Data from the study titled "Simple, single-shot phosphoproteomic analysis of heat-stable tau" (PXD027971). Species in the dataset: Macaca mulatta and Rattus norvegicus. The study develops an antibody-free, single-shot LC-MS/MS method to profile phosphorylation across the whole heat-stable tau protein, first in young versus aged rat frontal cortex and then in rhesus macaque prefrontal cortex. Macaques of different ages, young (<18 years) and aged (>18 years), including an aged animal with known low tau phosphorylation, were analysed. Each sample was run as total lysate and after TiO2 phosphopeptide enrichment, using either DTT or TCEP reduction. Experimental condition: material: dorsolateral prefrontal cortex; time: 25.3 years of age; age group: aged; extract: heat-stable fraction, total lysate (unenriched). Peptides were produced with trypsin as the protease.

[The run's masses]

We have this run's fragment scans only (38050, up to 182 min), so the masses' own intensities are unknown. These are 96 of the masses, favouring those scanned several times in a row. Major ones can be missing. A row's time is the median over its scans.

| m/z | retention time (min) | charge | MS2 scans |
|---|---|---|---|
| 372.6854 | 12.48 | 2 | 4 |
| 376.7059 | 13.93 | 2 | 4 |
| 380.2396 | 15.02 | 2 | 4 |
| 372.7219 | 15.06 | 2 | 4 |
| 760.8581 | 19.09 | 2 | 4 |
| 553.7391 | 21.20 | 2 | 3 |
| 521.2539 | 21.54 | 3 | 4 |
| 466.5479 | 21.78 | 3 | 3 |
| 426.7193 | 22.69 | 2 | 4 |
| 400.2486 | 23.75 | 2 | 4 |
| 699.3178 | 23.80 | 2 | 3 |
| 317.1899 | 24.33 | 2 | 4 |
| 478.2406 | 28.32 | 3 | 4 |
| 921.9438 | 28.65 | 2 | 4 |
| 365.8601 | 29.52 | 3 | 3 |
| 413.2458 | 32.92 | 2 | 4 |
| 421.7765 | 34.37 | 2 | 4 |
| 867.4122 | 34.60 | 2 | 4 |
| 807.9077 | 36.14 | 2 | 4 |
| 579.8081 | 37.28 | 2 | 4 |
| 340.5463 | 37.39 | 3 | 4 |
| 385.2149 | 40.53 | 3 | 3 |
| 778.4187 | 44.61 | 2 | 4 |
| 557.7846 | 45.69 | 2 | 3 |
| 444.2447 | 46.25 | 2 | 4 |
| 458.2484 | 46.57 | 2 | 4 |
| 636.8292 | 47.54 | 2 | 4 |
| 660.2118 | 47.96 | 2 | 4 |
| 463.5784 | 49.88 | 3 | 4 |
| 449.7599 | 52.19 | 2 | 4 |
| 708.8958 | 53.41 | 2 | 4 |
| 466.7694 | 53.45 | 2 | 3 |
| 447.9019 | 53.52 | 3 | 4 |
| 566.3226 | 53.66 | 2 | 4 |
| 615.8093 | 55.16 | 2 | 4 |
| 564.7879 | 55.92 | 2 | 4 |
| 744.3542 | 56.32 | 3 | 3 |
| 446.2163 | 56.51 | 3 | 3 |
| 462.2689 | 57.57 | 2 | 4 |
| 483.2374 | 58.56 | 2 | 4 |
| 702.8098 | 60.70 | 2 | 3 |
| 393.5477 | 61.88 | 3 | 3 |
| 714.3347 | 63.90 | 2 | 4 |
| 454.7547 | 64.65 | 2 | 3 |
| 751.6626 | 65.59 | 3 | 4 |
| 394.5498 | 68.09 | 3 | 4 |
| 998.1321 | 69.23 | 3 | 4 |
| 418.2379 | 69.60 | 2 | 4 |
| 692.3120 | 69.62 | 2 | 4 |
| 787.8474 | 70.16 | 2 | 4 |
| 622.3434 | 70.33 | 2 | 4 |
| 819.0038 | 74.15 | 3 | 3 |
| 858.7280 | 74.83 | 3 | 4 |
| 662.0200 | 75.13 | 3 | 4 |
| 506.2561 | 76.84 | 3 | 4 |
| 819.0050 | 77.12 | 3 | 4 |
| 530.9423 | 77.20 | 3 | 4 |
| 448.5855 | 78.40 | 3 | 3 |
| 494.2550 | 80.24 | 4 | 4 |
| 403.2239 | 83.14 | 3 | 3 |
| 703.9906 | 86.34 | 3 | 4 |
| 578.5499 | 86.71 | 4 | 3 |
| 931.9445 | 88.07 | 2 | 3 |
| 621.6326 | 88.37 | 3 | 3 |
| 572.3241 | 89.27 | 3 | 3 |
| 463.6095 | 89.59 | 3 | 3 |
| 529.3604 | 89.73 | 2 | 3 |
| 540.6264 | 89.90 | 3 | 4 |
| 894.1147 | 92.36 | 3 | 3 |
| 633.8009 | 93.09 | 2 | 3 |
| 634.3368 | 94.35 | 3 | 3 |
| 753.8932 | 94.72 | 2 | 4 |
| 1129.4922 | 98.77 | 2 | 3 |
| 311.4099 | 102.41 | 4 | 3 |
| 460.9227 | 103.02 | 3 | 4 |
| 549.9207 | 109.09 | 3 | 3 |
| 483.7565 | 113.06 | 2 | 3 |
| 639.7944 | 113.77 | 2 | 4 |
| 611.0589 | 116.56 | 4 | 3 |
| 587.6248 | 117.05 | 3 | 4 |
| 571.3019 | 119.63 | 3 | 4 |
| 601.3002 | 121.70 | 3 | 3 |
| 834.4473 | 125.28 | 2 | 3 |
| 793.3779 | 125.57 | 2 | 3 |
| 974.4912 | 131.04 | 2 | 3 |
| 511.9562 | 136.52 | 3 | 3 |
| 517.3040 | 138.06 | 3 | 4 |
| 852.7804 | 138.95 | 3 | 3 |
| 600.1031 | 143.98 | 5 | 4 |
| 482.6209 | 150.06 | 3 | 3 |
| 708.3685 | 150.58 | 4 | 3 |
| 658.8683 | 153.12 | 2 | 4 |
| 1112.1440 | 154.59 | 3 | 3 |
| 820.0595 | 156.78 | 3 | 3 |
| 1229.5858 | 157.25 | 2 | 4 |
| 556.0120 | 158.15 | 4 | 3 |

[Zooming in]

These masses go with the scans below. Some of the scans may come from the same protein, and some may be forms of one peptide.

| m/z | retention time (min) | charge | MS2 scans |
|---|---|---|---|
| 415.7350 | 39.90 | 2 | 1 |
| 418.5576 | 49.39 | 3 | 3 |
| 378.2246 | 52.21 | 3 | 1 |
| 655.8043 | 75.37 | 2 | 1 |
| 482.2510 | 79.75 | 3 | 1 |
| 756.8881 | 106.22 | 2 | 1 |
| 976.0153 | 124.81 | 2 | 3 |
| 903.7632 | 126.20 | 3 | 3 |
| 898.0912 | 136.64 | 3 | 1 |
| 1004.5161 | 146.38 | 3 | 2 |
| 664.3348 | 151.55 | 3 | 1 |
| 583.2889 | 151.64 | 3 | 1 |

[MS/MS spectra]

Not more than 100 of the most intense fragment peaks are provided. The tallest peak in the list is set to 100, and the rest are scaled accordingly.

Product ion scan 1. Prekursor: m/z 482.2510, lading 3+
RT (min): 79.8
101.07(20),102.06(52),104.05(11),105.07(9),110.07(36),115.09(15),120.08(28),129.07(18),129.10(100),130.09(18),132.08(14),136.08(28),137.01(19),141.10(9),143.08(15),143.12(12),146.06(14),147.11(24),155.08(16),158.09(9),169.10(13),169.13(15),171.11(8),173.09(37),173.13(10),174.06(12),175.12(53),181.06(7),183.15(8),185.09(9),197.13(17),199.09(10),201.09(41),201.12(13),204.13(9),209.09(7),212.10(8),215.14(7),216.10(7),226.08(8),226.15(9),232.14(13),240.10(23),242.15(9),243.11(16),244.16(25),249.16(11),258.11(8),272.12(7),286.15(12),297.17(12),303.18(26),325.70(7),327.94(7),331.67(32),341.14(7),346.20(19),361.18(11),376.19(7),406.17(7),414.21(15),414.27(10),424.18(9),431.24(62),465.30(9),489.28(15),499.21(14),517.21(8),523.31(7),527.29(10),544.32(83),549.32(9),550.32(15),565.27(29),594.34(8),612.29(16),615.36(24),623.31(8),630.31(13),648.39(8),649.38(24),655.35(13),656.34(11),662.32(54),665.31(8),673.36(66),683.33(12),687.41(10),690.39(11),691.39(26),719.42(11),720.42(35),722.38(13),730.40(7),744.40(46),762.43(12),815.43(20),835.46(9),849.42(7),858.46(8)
Candidates, best first:
1. EQTTGLAAELQQR | secure
Protein: GRIP1-associated protein 1 (EGK_20479, A0A8J8YEX6)
Peaks accounted for: 175.12 y1, 303.18 y2, 431.24 y3, 544.32 y4, 673.36 y5, 744.40 y6, 815.43 y7, 258.11 b2, 630.31 b6, 158.09 y1-NH3, 286.15 y2-NH3, 414.21 y3-NH3, 527.29 y4-NH3, 655.35 y5-H2O, 656.34 y5-NH3, 240.10 b2-H2O, 341.14 b3-H2O, 499.21 b5-H2O, 612.29 b6-H2O, 683.33 b7-H2O, 102.06 a1, 242.15 GLA internal, 272.12 AAE internal, 101.07 Q immonium

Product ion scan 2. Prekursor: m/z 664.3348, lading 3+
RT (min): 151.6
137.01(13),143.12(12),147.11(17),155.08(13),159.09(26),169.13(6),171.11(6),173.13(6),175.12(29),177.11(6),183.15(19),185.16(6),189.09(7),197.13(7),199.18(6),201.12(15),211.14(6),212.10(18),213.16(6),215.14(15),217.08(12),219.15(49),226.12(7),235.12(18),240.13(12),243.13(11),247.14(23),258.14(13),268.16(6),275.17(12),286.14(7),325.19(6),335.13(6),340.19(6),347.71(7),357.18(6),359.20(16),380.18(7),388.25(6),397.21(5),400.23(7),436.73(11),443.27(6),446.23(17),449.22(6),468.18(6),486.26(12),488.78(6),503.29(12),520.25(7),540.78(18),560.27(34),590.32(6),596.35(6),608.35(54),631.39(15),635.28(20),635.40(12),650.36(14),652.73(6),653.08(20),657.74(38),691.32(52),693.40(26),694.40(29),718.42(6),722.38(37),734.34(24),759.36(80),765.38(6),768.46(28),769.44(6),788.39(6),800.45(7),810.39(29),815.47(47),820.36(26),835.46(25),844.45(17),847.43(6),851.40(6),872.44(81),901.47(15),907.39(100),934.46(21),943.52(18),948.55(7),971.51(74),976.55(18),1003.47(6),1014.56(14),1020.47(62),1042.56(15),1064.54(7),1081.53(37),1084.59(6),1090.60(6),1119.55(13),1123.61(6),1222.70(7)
Candidates, best first:
1. SRSGLEELVLSEMNSPSR | secure
Protein: GRIP1-associated protein 1 (EGK_20479, A0A8J8YEX6)
Peaks accounted for: 175.12 y1, 359.20 y3, 446.23 y4, 560.27 y5, 691.32 y6, 820.36 y7, 907.39 y8, 1020.47 y9, 1119.55 y10, 759.36 b7, 380.18 b7²⁺, 872.44 b8, 436.73 b8²⁺, 971.51 b9, 486.26 b9²⁺, 1084.59 b10, 844.45 a8, 943.52 a9, 240.13 SGL-H2O internal, 258.14 SGL internal

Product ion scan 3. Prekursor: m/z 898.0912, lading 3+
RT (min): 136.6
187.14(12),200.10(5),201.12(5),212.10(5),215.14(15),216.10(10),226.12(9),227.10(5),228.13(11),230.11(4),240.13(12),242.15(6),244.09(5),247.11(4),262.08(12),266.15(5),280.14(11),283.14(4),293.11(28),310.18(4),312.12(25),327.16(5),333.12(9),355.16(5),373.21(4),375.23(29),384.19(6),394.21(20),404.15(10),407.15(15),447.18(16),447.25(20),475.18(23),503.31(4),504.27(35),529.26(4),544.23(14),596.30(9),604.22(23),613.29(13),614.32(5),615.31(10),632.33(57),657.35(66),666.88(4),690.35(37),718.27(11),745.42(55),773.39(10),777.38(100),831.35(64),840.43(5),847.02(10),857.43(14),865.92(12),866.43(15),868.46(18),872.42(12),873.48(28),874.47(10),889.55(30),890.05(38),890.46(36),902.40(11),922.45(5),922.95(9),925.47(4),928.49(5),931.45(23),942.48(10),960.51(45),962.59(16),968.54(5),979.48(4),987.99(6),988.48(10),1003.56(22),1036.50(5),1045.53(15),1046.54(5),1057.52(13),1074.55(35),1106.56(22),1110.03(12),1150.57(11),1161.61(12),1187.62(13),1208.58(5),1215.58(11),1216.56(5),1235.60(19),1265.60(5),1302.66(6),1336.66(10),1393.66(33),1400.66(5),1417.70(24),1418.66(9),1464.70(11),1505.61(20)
Candidates, best first:
1. [Gln->pyro-Glu]-QAEYENLMGQKDDLNSQLQESLR | secure
Protein: GRIP1-associated protein 1 (EGK_20479, A0A8J8YEX6)
Peaks accounted for: 375.23 y3, 504.27 y4, 632.33 y5, 745.42 y6, 373.21 y6²⁺, 873.48 y7, 960.51 y8, 1074.55 y9, 1187.62 y10, 1302.66 y11, 1417.70 y12, 773.39 y13²⁺, 865.92 y15²⁺, 931.45 y16²⁺, 987.99 y17²⁺, 312.12 b3, 475.18 b4, 604.22 b5, 718.27 b6, 831.35 b7, 1505.61 b13, 614.32 y5-H2O, 615.31 y5-NH3, 1057.52 y9-NH3, 529.26 y9-NH3²⁺, 1400.66 y12-NH3, 857.43 y15-NH3²⁺, 922.45 y16-H2O²⁺, 922.95 y16-NH3²⁺, 979.48 y17-NH3²⁺, 1036.50 y18-NH3²⁺, 447.18 a4, 407.15 YEN internal, 866.43 y15²⁺ isotope

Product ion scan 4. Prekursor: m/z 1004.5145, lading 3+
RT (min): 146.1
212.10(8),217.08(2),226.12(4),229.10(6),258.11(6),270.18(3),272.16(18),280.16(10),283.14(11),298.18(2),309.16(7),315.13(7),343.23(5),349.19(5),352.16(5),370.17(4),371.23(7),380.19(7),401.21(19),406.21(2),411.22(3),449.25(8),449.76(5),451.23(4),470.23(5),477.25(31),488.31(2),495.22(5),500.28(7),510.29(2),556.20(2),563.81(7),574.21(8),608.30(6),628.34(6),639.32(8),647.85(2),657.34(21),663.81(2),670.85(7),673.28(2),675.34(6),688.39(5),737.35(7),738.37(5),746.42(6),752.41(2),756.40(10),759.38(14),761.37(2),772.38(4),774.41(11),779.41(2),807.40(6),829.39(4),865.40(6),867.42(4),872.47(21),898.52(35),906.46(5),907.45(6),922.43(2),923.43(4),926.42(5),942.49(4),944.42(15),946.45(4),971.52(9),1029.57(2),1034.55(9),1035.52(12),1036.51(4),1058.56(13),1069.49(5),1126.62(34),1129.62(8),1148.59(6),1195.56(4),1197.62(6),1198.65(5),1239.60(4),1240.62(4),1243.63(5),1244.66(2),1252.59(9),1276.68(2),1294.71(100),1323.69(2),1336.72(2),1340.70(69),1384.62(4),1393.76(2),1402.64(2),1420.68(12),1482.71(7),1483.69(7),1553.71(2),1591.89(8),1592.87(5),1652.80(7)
Candidates, best first:
1. SLAVSEGQGDPPGGPAPTVPAPMPLAEVELK | secure
Protein: GRIP1-associated protein 1 (EGK_20479, A0A8J8YEX6)
Peaks accounted for: 488.31 y4, 688.39 y6, 898.52 y8, 449.76 y8²⁺, 1029.57 y9, 1126.62 y10, 563.81 y10²⁺, 1294.71 y12, 647.85 y12²⁺, 1393.76 y13, 1591.89 y15, 1034.55 y21²⁺, 272.16 b3, 371.23 b4, 772.38 b8, 829.39 b9, 944.42 b10, 1195.56 b13, 1252.59 b14, 1420.68 b16, 1276.68 y12-H2O, 926.42 b10-H2O, 1402.64 b16-H2O, 343.23 a4, 212.10 PGG internal, 226.12 GPA internal, 280.16 PTV-H2O internal, 283.14 GGPA internal, 298.18 PTV internal, 309.16 PPGG internal, 315.13 EGQ internal, 380.19 PGGPA internal, 406.21 PPGGP internal, 477.25 PPGGPA internal

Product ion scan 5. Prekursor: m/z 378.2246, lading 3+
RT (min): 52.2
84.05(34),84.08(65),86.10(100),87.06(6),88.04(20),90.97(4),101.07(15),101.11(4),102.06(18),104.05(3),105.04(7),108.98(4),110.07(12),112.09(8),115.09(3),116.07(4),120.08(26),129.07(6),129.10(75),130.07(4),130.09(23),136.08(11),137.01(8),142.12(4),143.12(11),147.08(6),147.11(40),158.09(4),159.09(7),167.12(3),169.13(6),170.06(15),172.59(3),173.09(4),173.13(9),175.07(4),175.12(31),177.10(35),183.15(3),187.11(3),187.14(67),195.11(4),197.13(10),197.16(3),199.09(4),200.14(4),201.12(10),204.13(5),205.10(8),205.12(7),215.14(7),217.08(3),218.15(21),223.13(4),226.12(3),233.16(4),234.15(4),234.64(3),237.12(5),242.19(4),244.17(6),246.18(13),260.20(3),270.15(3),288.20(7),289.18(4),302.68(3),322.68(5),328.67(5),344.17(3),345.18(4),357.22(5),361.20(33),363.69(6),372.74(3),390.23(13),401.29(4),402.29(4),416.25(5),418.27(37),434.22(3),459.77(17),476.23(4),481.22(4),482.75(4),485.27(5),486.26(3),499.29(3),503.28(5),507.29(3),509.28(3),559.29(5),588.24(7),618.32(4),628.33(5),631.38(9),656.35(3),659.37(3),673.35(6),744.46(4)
Candidates, best first:
1. TISSLKQEVK | secure
Protein: GRIP1-associated protein 1 (EGK_20479, A0A8J8YEX6)
Peaks accounted for: 147.11 y1, 246.18 y2, 631.38 y5, 744.46 y6, 372.74 y6²⁺, 416.25 y7²⁺, 459.77 y8²⁺, 215.14 b2, 129.10 y1-H2O, 130.09 y1-NH3, 357.22 y3-H2O, 485.27 y4-H2O, 197.13 b2-H2O, 187.14 a2, 499.29 LKQE internal, 84.05 E-H2O immonium, 84.08 K-NH3 immonium, 86.10 L/I immonium, 101.07 Q immonium, 101.11 K immonium, 102.06 E immonium

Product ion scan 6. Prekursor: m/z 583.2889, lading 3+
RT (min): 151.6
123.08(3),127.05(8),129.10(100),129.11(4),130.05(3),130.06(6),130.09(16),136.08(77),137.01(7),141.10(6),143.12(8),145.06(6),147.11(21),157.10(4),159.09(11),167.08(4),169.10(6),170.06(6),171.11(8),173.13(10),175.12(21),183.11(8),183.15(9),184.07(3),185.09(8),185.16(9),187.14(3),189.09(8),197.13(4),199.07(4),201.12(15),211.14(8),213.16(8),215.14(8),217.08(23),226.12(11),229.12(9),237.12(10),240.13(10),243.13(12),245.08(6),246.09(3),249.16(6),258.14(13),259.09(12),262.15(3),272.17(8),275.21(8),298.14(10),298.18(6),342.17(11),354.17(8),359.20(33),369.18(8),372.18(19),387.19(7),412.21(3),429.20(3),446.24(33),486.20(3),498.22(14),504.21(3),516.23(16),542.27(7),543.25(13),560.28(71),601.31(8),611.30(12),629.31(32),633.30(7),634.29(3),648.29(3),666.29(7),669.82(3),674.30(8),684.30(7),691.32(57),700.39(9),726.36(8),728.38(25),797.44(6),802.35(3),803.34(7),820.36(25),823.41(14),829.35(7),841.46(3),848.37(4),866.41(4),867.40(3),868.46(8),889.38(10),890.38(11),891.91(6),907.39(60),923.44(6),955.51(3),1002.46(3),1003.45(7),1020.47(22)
Relative to scan 2, this peptide measures about 243.14 Da lighter. Shared peaks include scan 2's y1, y3, y4, y5, y6, y7, y8 and y9. Moved by the same mass: that scan's b7 to 516.23 (b5 here), b8 to 629.31 (b6 here), b9 to 728.38 (b7 here), b10 to 841.46 (b8 here).
Candidates, best first:
1. SGLEELVLSEMNSPSR | secure
Protein: GRIP1-associated protein 1 (EGK_20479, A0A8J8YEX6)
Peaks accounted for: 175.12 y1, 262.15 y2, 359.20 y3, 446.24 y4, 560.28 y5, 691.32 y6, 820.36 y7, 907.39 y8, 1020.47 y9, 145.06 b2, 258.14 b3, 387.19 b4, 516.23 b5, 629.31 b6, 728.38 b7, 841.46 b8, 342.17 y3-NH3, 429.20 y4-NH3, 542.27 y5-H2O, 543.25 y5-NH3, 674.30 y6-NH3, 802.35 y7-H2O, 803.34 y7-NH3, 889.38 y8-H2O, 890.38 y8-NH3, 1002.46 y9-H2O, 1003.45 y9-NH3, 127.05 b2-H2O, 240.13 b3-H2O, 369.18 b4-H2O, 498.22 b5-H2O, 611.30 b6-H2O, 601.31 a6, 700.39 a7, 143.12 GL-CO internal, 157.10 SP-CO internal, 167.08 SP-H2O internal, 171.11 GL internal, 173.13 LS-CO internal, 183.11 LS-H2O internal, 185.09 SP internal, 185.16 LV-CO internal, 189.09 SE-CO internal, 199.07 SE-H2O internal, 201.12 LS internal, 213.16 LV internal, 215.14 LE-CO internal, 217.08 SE internal, 243.13 LE internal, 246.09 MN internal, 259.09 EE internal, 354.17 LEE-H2O internal, 372.18 LEE internal, 129.11 R immonium

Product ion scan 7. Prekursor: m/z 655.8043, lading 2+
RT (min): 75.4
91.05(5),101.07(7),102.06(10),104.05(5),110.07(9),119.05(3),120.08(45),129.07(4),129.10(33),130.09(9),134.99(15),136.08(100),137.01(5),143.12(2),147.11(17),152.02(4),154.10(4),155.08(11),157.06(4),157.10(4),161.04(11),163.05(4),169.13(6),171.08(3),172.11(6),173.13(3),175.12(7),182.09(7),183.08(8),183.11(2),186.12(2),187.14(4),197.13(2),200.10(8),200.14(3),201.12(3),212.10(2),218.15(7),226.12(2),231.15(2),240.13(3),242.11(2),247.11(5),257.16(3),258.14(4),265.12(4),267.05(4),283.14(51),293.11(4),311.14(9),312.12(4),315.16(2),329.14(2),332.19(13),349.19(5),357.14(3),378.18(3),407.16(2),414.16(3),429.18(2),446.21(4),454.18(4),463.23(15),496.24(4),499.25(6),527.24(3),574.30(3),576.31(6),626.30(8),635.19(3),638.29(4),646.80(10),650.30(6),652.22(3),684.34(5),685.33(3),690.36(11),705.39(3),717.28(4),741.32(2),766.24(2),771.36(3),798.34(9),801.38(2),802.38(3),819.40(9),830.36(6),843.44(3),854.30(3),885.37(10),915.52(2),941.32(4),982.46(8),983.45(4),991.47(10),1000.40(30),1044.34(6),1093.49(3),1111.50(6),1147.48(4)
Candidates, best first:
1. QAEYENLMGQK | secure
Protein: GRIP1-associated protein 1 (EGK_20479, A0A8J8YEX6)
Peaks accounted for: 147.11 y1, 332.19 y3, 463.23 y4, 576.31 y5, 690.36 y6, 819.40 y7, 982.46 y8, 1111.50 y9, 200.10 b2, 329.14 b3, 129.10 y1-H2O, 130.09 y1-NH3, 257.16 y2-H2O, 258.14 y2-NH3, 315.16 y3-NH3, 446.21 y4-NH3, 801.38 y7-H2O, 802.38 y7-NH3, 1093.49 y9-H2O, 182.09 b2-H2O, 183.08 b2-NH3, 311.14 b3-H2O, 312.12 b3-NH3, 717.28 b6-H2O, 830.36 b7-H2O, 101.07 a1, 172.11 a2, 646.80 precursor-H2O²⁺, 407.16 YEN internal, 102.06 E immonium, 104.05 M immonium, 136.08 Y immonium
Probably co-isolated: YFDSGDYNMAK [z=2] - 218.15 y2, 349.19 y3, 626.30 y5, 741.32 y6, 798.34 y7, 885.37 y8, 1000.40 y9

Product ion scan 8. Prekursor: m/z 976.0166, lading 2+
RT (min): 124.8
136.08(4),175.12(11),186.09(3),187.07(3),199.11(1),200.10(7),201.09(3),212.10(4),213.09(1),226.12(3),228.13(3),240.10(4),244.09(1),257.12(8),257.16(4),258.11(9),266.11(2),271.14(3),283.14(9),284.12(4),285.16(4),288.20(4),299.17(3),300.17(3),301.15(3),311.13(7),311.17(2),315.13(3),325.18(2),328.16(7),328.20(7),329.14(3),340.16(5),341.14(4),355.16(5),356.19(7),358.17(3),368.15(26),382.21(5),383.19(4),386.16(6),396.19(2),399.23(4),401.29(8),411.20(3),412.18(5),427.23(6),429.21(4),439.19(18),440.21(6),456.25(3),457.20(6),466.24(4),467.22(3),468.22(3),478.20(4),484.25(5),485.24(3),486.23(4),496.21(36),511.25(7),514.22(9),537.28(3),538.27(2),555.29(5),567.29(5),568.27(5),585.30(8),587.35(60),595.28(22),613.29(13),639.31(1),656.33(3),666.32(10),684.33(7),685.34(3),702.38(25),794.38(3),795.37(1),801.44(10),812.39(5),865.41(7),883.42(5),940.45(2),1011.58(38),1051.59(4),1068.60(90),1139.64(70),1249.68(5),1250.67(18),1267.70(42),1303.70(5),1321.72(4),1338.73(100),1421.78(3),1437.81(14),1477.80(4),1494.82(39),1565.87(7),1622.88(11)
Candidates, best first:
1. EGAAGAGVAQAGPLVDGELLR | secure
Protein: GRIP1-associated protein 1 (EGK_20479, A0A8J8YEX6)
Peaks accounted for: 175.12 y1, 288.20 y2, 401.29 y3, 587.35 y5, 702.38 y6, 801.44 y7, 1011.58 y9, 1068.60 y10, 1139.64 y11, 1267.70 y12, 1338.73 y13, 1437.81 y14, 1494.82 y15, 1622.88 y17, 187.07 b2, 258.11 b3, 329.14 b4, 386.16 b5, 457.20 b6, 514.22 b7, 613.29 b8, 684.33 b9, 812.39 b10, 883.42 b11, 940.45 b12, 1249.68 y12-H2O, 1250.67 y12-NH3, 1321.72 y13-NH3, 1477.80 y15-NH3, 240.10 b3-H2O, 311.13 b4-H2O, 368.15 b5-H2O, 439.19 b6-H2O, 496.21 b7-H2O, 595.28 b8-H2O, 666.32 b9-H2O, 794.38 b10-H2O, 795.37 b10-NH3, 865.41 b11-H2O, 301.15 a4, 358.17 a5, 429.21 a6, 486.23 a7, 656.33 a9, 186.09 GAG internal, 200.10 AQ internal, 226.12 AGP internal, 228.13 AGV internal, 257.12 QAG internal, 271.14 AQA internal, 285.16 GAGV internal, 299.17 VAQ internal, 328.16 AQAG internal, 356.19 GVAQ internal

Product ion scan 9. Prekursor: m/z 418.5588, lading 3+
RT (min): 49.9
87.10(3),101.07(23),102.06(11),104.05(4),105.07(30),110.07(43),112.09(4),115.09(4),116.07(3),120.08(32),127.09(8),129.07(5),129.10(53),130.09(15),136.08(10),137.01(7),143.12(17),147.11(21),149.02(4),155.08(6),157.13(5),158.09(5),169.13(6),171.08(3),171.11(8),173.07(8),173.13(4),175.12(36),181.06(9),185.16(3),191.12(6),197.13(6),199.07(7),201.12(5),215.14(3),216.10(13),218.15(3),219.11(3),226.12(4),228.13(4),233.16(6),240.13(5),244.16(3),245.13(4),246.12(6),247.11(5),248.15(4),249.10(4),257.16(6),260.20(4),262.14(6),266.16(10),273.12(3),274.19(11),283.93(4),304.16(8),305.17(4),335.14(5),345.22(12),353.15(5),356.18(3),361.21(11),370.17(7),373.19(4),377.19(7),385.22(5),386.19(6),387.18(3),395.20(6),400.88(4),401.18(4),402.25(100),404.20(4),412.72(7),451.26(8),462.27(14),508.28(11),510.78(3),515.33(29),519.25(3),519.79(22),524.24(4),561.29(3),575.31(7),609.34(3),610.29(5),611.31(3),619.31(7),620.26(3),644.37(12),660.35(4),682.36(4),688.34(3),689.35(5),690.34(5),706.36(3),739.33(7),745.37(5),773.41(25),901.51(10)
Candidates, best first:
1. SQHKEELGAVR | secure
Protein: GRIP1-associated protein 1 (EGK_20479, A0A8J8YEX6)
Peaks accounted for: 175.12 y1, 274.19 y2, 345.22 y3, 402.25 y4, 515.33 y5, 644.37 y6, 773.41 y7, 901.51 y8, 451.26 y8²⁺, 519.79 y9²⁺, 216.10 b2, 353.15 b3, 739.33 b6, 370.17 b6²⁺, 158.09 y1-NH3, 257.16 y2-NH3, 385.22 y4-NH3, 510.78 y9-H2O²⁺, 199.07 b2-NH3, 335.14 b3-H2O, 129.07 GA internal, 143.12 LG-CO internal, 171.11 LG internal, 228.13 GAV internal, 266.16 HK internal, 377.19 HKE-H2O internal, 387.18 KEE internal, 395.20 HKE internal, 524.24 HKEE internal, 101.07 Q immonium, 102.06 E immonium, 110.07 H immonium, 112.09 R-NH3 immonium

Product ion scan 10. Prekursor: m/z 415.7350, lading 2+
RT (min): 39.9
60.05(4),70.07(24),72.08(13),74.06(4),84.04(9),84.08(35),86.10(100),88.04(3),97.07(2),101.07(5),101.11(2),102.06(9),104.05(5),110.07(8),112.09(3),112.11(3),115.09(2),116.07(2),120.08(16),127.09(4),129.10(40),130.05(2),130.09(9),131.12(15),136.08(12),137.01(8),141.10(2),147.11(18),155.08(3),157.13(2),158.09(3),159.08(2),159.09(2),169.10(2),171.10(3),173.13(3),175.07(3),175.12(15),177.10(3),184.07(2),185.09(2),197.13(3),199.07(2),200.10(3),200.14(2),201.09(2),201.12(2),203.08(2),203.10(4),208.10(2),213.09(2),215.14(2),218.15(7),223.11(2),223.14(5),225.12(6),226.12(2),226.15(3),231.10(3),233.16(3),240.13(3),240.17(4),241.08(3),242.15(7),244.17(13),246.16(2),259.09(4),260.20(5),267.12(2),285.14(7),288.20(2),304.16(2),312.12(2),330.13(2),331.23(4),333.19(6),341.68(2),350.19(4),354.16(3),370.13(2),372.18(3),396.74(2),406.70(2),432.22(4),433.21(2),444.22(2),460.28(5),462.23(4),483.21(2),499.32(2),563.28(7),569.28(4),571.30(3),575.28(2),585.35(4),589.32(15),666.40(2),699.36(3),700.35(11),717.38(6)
Candidates, best first:
1. LQEELAK | secure
Protein: GRIP1-associated protein 1 (EGK_20479, A0A8J8YEX6) (or a close relative)
Peaks accounted for: 147.11 y1, 218.15 y2, 331.23 y3, 460.28 y4, 589.32 y5, 717.38 y6, 242.15 b2, 129.10 y1-H2O, 130.09 y1-NH3, 200.14 y2-H2O, 201.12 y2-NH3, 571.30 y5-H2O, 699.36 y6-H2O, 700.35 y6-NH3, 350.19 y6-H2O²⁺, 225.12 b2-NH3, 354.16 b3-NH3, 372.18 EEL internal, 84.04 E-H2O immonium, 84.08 K-NH3 immonium, 86.10 L/I immonium, 101.07 Q immonium, 101.11 K immonium, 102.06 E immonium

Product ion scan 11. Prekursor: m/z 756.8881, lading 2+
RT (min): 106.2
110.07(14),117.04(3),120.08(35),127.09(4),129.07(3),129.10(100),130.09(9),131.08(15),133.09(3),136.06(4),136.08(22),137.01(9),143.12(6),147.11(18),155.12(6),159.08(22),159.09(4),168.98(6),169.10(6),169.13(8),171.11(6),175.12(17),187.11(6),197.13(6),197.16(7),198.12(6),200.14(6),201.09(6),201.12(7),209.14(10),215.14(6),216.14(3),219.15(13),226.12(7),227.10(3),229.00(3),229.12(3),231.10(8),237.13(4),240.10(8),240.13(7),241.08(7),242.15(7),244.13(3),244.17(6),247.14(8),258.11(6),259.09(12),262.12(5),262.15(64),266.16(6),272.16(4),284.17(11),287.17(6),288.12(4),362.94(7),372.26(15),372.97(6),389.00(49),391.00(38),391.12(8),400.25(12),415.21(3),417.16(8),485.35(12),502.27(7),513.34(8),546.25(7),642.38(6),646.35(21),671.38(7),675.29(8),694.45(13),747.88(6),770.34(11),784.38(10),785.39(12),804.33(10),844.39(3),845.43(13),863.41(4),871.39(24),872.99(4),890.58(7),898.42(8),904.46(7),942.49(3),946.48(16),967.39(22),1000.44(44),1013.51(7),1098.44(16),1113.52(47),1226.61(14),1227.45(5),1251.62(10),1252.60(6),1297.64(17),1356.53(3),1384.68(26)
Candidates, best first:
1. KSAIIETYVMDSR | secure
Protein: GRIP1-associated protein 1 (EGK_20479, A0A8J8YEX6)
Peaks accounted for: 175.12 y1, 262.15 y2, 770.34 y6, 871.39 y7, 1000.44 y8, 1113.52 y9, 1226.61 y10, 1297.64 y11, 1384.68 y12, 216.14 b2, 287.17 b3, 400.25 b4, 513.34 b5, 642.38 b6, 1251.62 b11, 198.12 b2-H2O, 372.26 a4, 485.35 a5, 747.88 precursor-H2O²⁺, 272.16 SAI internal, 136.08 Y immonium
Probably co-isolated: SAEEMYEEMMHK [z=2] - 147.11 y1, 159.08 b2, 284.17 y2, 288.12 b3, 415.21 y3, 417.16 b4, 546.25 y4, 675.29 y5, 804.33 y6, 967.39 y7, 1098.44 y8, 1356.53 y10

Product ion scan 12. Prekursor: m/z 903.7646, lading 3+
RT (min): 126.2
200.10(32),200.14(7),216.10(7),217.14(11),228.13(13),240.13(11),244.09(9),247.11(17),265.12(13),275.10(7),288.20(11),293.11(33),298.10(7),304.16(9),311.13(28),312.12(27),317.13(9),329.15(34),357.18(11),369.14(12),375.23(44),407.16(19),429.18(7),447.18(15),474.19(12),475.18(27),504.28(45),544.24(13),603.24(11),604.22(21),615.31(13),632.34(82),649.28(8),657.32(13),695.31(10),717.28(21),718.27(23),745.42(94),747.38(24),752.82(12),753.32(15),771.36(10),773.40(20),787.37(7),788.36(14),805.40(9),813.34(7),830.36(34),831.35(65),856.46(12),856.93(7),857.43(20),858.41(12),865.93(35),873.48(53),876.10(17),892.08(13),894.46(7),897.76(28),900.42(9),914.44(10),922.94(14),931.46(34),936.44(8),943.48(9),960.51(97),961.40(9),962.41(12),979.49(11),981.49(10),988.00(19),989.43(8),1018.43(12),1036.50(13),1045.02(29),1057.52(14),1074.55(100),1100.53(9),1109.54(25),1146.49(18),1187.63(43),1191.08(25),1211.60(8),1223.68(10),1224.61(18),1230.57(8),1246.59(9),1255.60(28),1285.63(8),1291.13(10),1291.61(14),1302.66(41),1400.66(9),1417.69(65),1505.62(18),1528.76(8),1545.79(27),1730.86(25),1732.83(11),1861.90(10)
Relative to scan 3, the neutral mass is about 17.02 Da heavier. The peaks in common include scan 3's y9, y10, y11, y12, y13²⁺, y15²⁺, y16²⁺ and y17²⁺. Moved by the same mass: scan 3's b3 to 329.15.
Candidates, best first:
1. QAEYENLMGQKDDLNSQLQESLR | secure
Protein: GRIP1-associated protein 1 (EGK_20479, A0A8J8YEX6)
Peaks accounted for: 288.20 y2, 375.23 y3, 504.28 y4, 632.34 y5, 745.42 y6, 873.48 y7, 960.51 y8, 1074.55 y9, 1187.63 y10, 1302.66 y11, 1417.69 y12, 1545.79 y13, 773.40 y13²⁺, 1730.86 y15, 865.93 y15²⁺, 1861.90 y16, 931.46 y16²⁺, 988.00 y17²⁺, 1045.02 y18²⁺, 1109.54 y19²⁺, 1191.08 y20²⁺, 1255.60 y21²⁺, 200.10 b2, 329.15 b3, 615.31 y5-NH3, 856.46 y7-NH3, 943.48 y8-NH3, 1057.52 y9-NH3, 1285.63 y11-NH3, 1400.66 y12-NH3, 1528.76 y13-NH3, 856.93 y15-H2O²⁺, 857.43 y15-NH3²⁺, 922.94 y16-NH3²⁺, 979.49 y17-NH3²⁺, 1036.50 y18-NH3²⁺, 1100.53 y19-H2O²⁺, 1246.59 y21-H2O²⁺, 311.13 b3-H2O, 312.12 b3-NH3, 474.19 b4-H2O, 475.18 b4-NH3, 603.24 b5-H2O, 604.22 b5-NH3, 717.28 b6-H2O, 718.27 b6-NH3, 830.36 b7-H2O, 831.35 b7-NH3, 961.40 b8-H2O, 1018.43 b9-H2O, 1146.49 b10-H2O, 695.31 b12-H2O²⁺, 1505.62 b13-NH3, 752.82 b13-H2O²⁺, 753.32 b13-NH3²⁺, 897.76 precursor-H2O³⁺, 200.14 NL-CO internal, 216.10 SQ internal, 228.13 NL internal, 244.09 EN internal, 265.12 EY-CO internal, 275.10 EY-H2O internal, 293.11 EY internal, 317.13 MGQ internal, 357.18 ENL internal, 407.16 YEN internal

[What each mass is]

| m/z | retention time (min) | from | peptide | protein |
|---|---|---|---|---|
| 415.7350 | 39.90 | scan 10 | LQEELAK | GRIP1-associated protein 1 (A0A8J8YEX6) (or a close relative) |
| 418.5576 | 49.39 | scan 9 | SQHKEELGAVR | GRIP1-associated protein 1 (A0A8J8YEX6) |
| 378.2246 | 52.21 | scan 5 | TISSLKQEVK | GRIP1-associated protein 1 (A0A8J8YEX6) |
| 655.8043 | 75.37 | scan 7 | QAEYENLMGQK | GRIP1-associated protein 1 (A0A8J8YEX6) |
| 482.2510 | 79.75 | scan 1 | EQTTGLAAELQQR | GRIP1-associated protein 1 (A0A8J8YEX6) |
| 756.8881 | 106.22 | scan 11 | KSAIIETYVMDSR | GRIP1-associated protein 1 (A0A8J8YEX6) |
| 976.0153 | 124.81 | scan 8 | EGAAGAGVAQAGPLVDGELLR | GRIP1-associated protein 1 (A0A8J8YEX6) |
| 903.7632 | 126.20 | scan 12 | QAEYENLMGQKDDLNSQLQESLR | GRIP1-associated protein 1 (A0A8J8YEX6) |
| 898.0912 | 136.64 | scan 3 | [Gln->pyro-Glu]-QAEYENLMGQKDDLNSQLQESLR | GRIP1-associated protein 1 (A0A8J8YEX6) |
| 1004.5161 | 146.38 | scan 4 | SLAVSEGQGDPPGGPAPTVPAPMPLAEVELK | GRIP1-associated protein 1 (A0A8J8YEX6) |
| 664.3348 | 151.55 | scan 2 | SRSGLEELVLSEMNSPSR | GRIP1-associated protein 1 (A0A8J8YEX6) |
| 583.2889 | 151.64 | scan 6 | SGLEELVLSEMNSPSR | GRIP1-associated protein 1 (A0A8J8YEX6) |

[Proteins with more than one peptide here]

- Scans 1, 2, 3, 4, 5, 6, 7, 8, 9, 10, 11 and 12: 11 peptides of GRIP1-associated protein 1 (EGK_20479, A0A8J8YEX6). These scans cover residues 119-139, 165-195, 224-230, 361-396, 445-455, 585-594, 641-658 and 746-758 of its 841 residues. 1 of the peptides could also come from a close relative.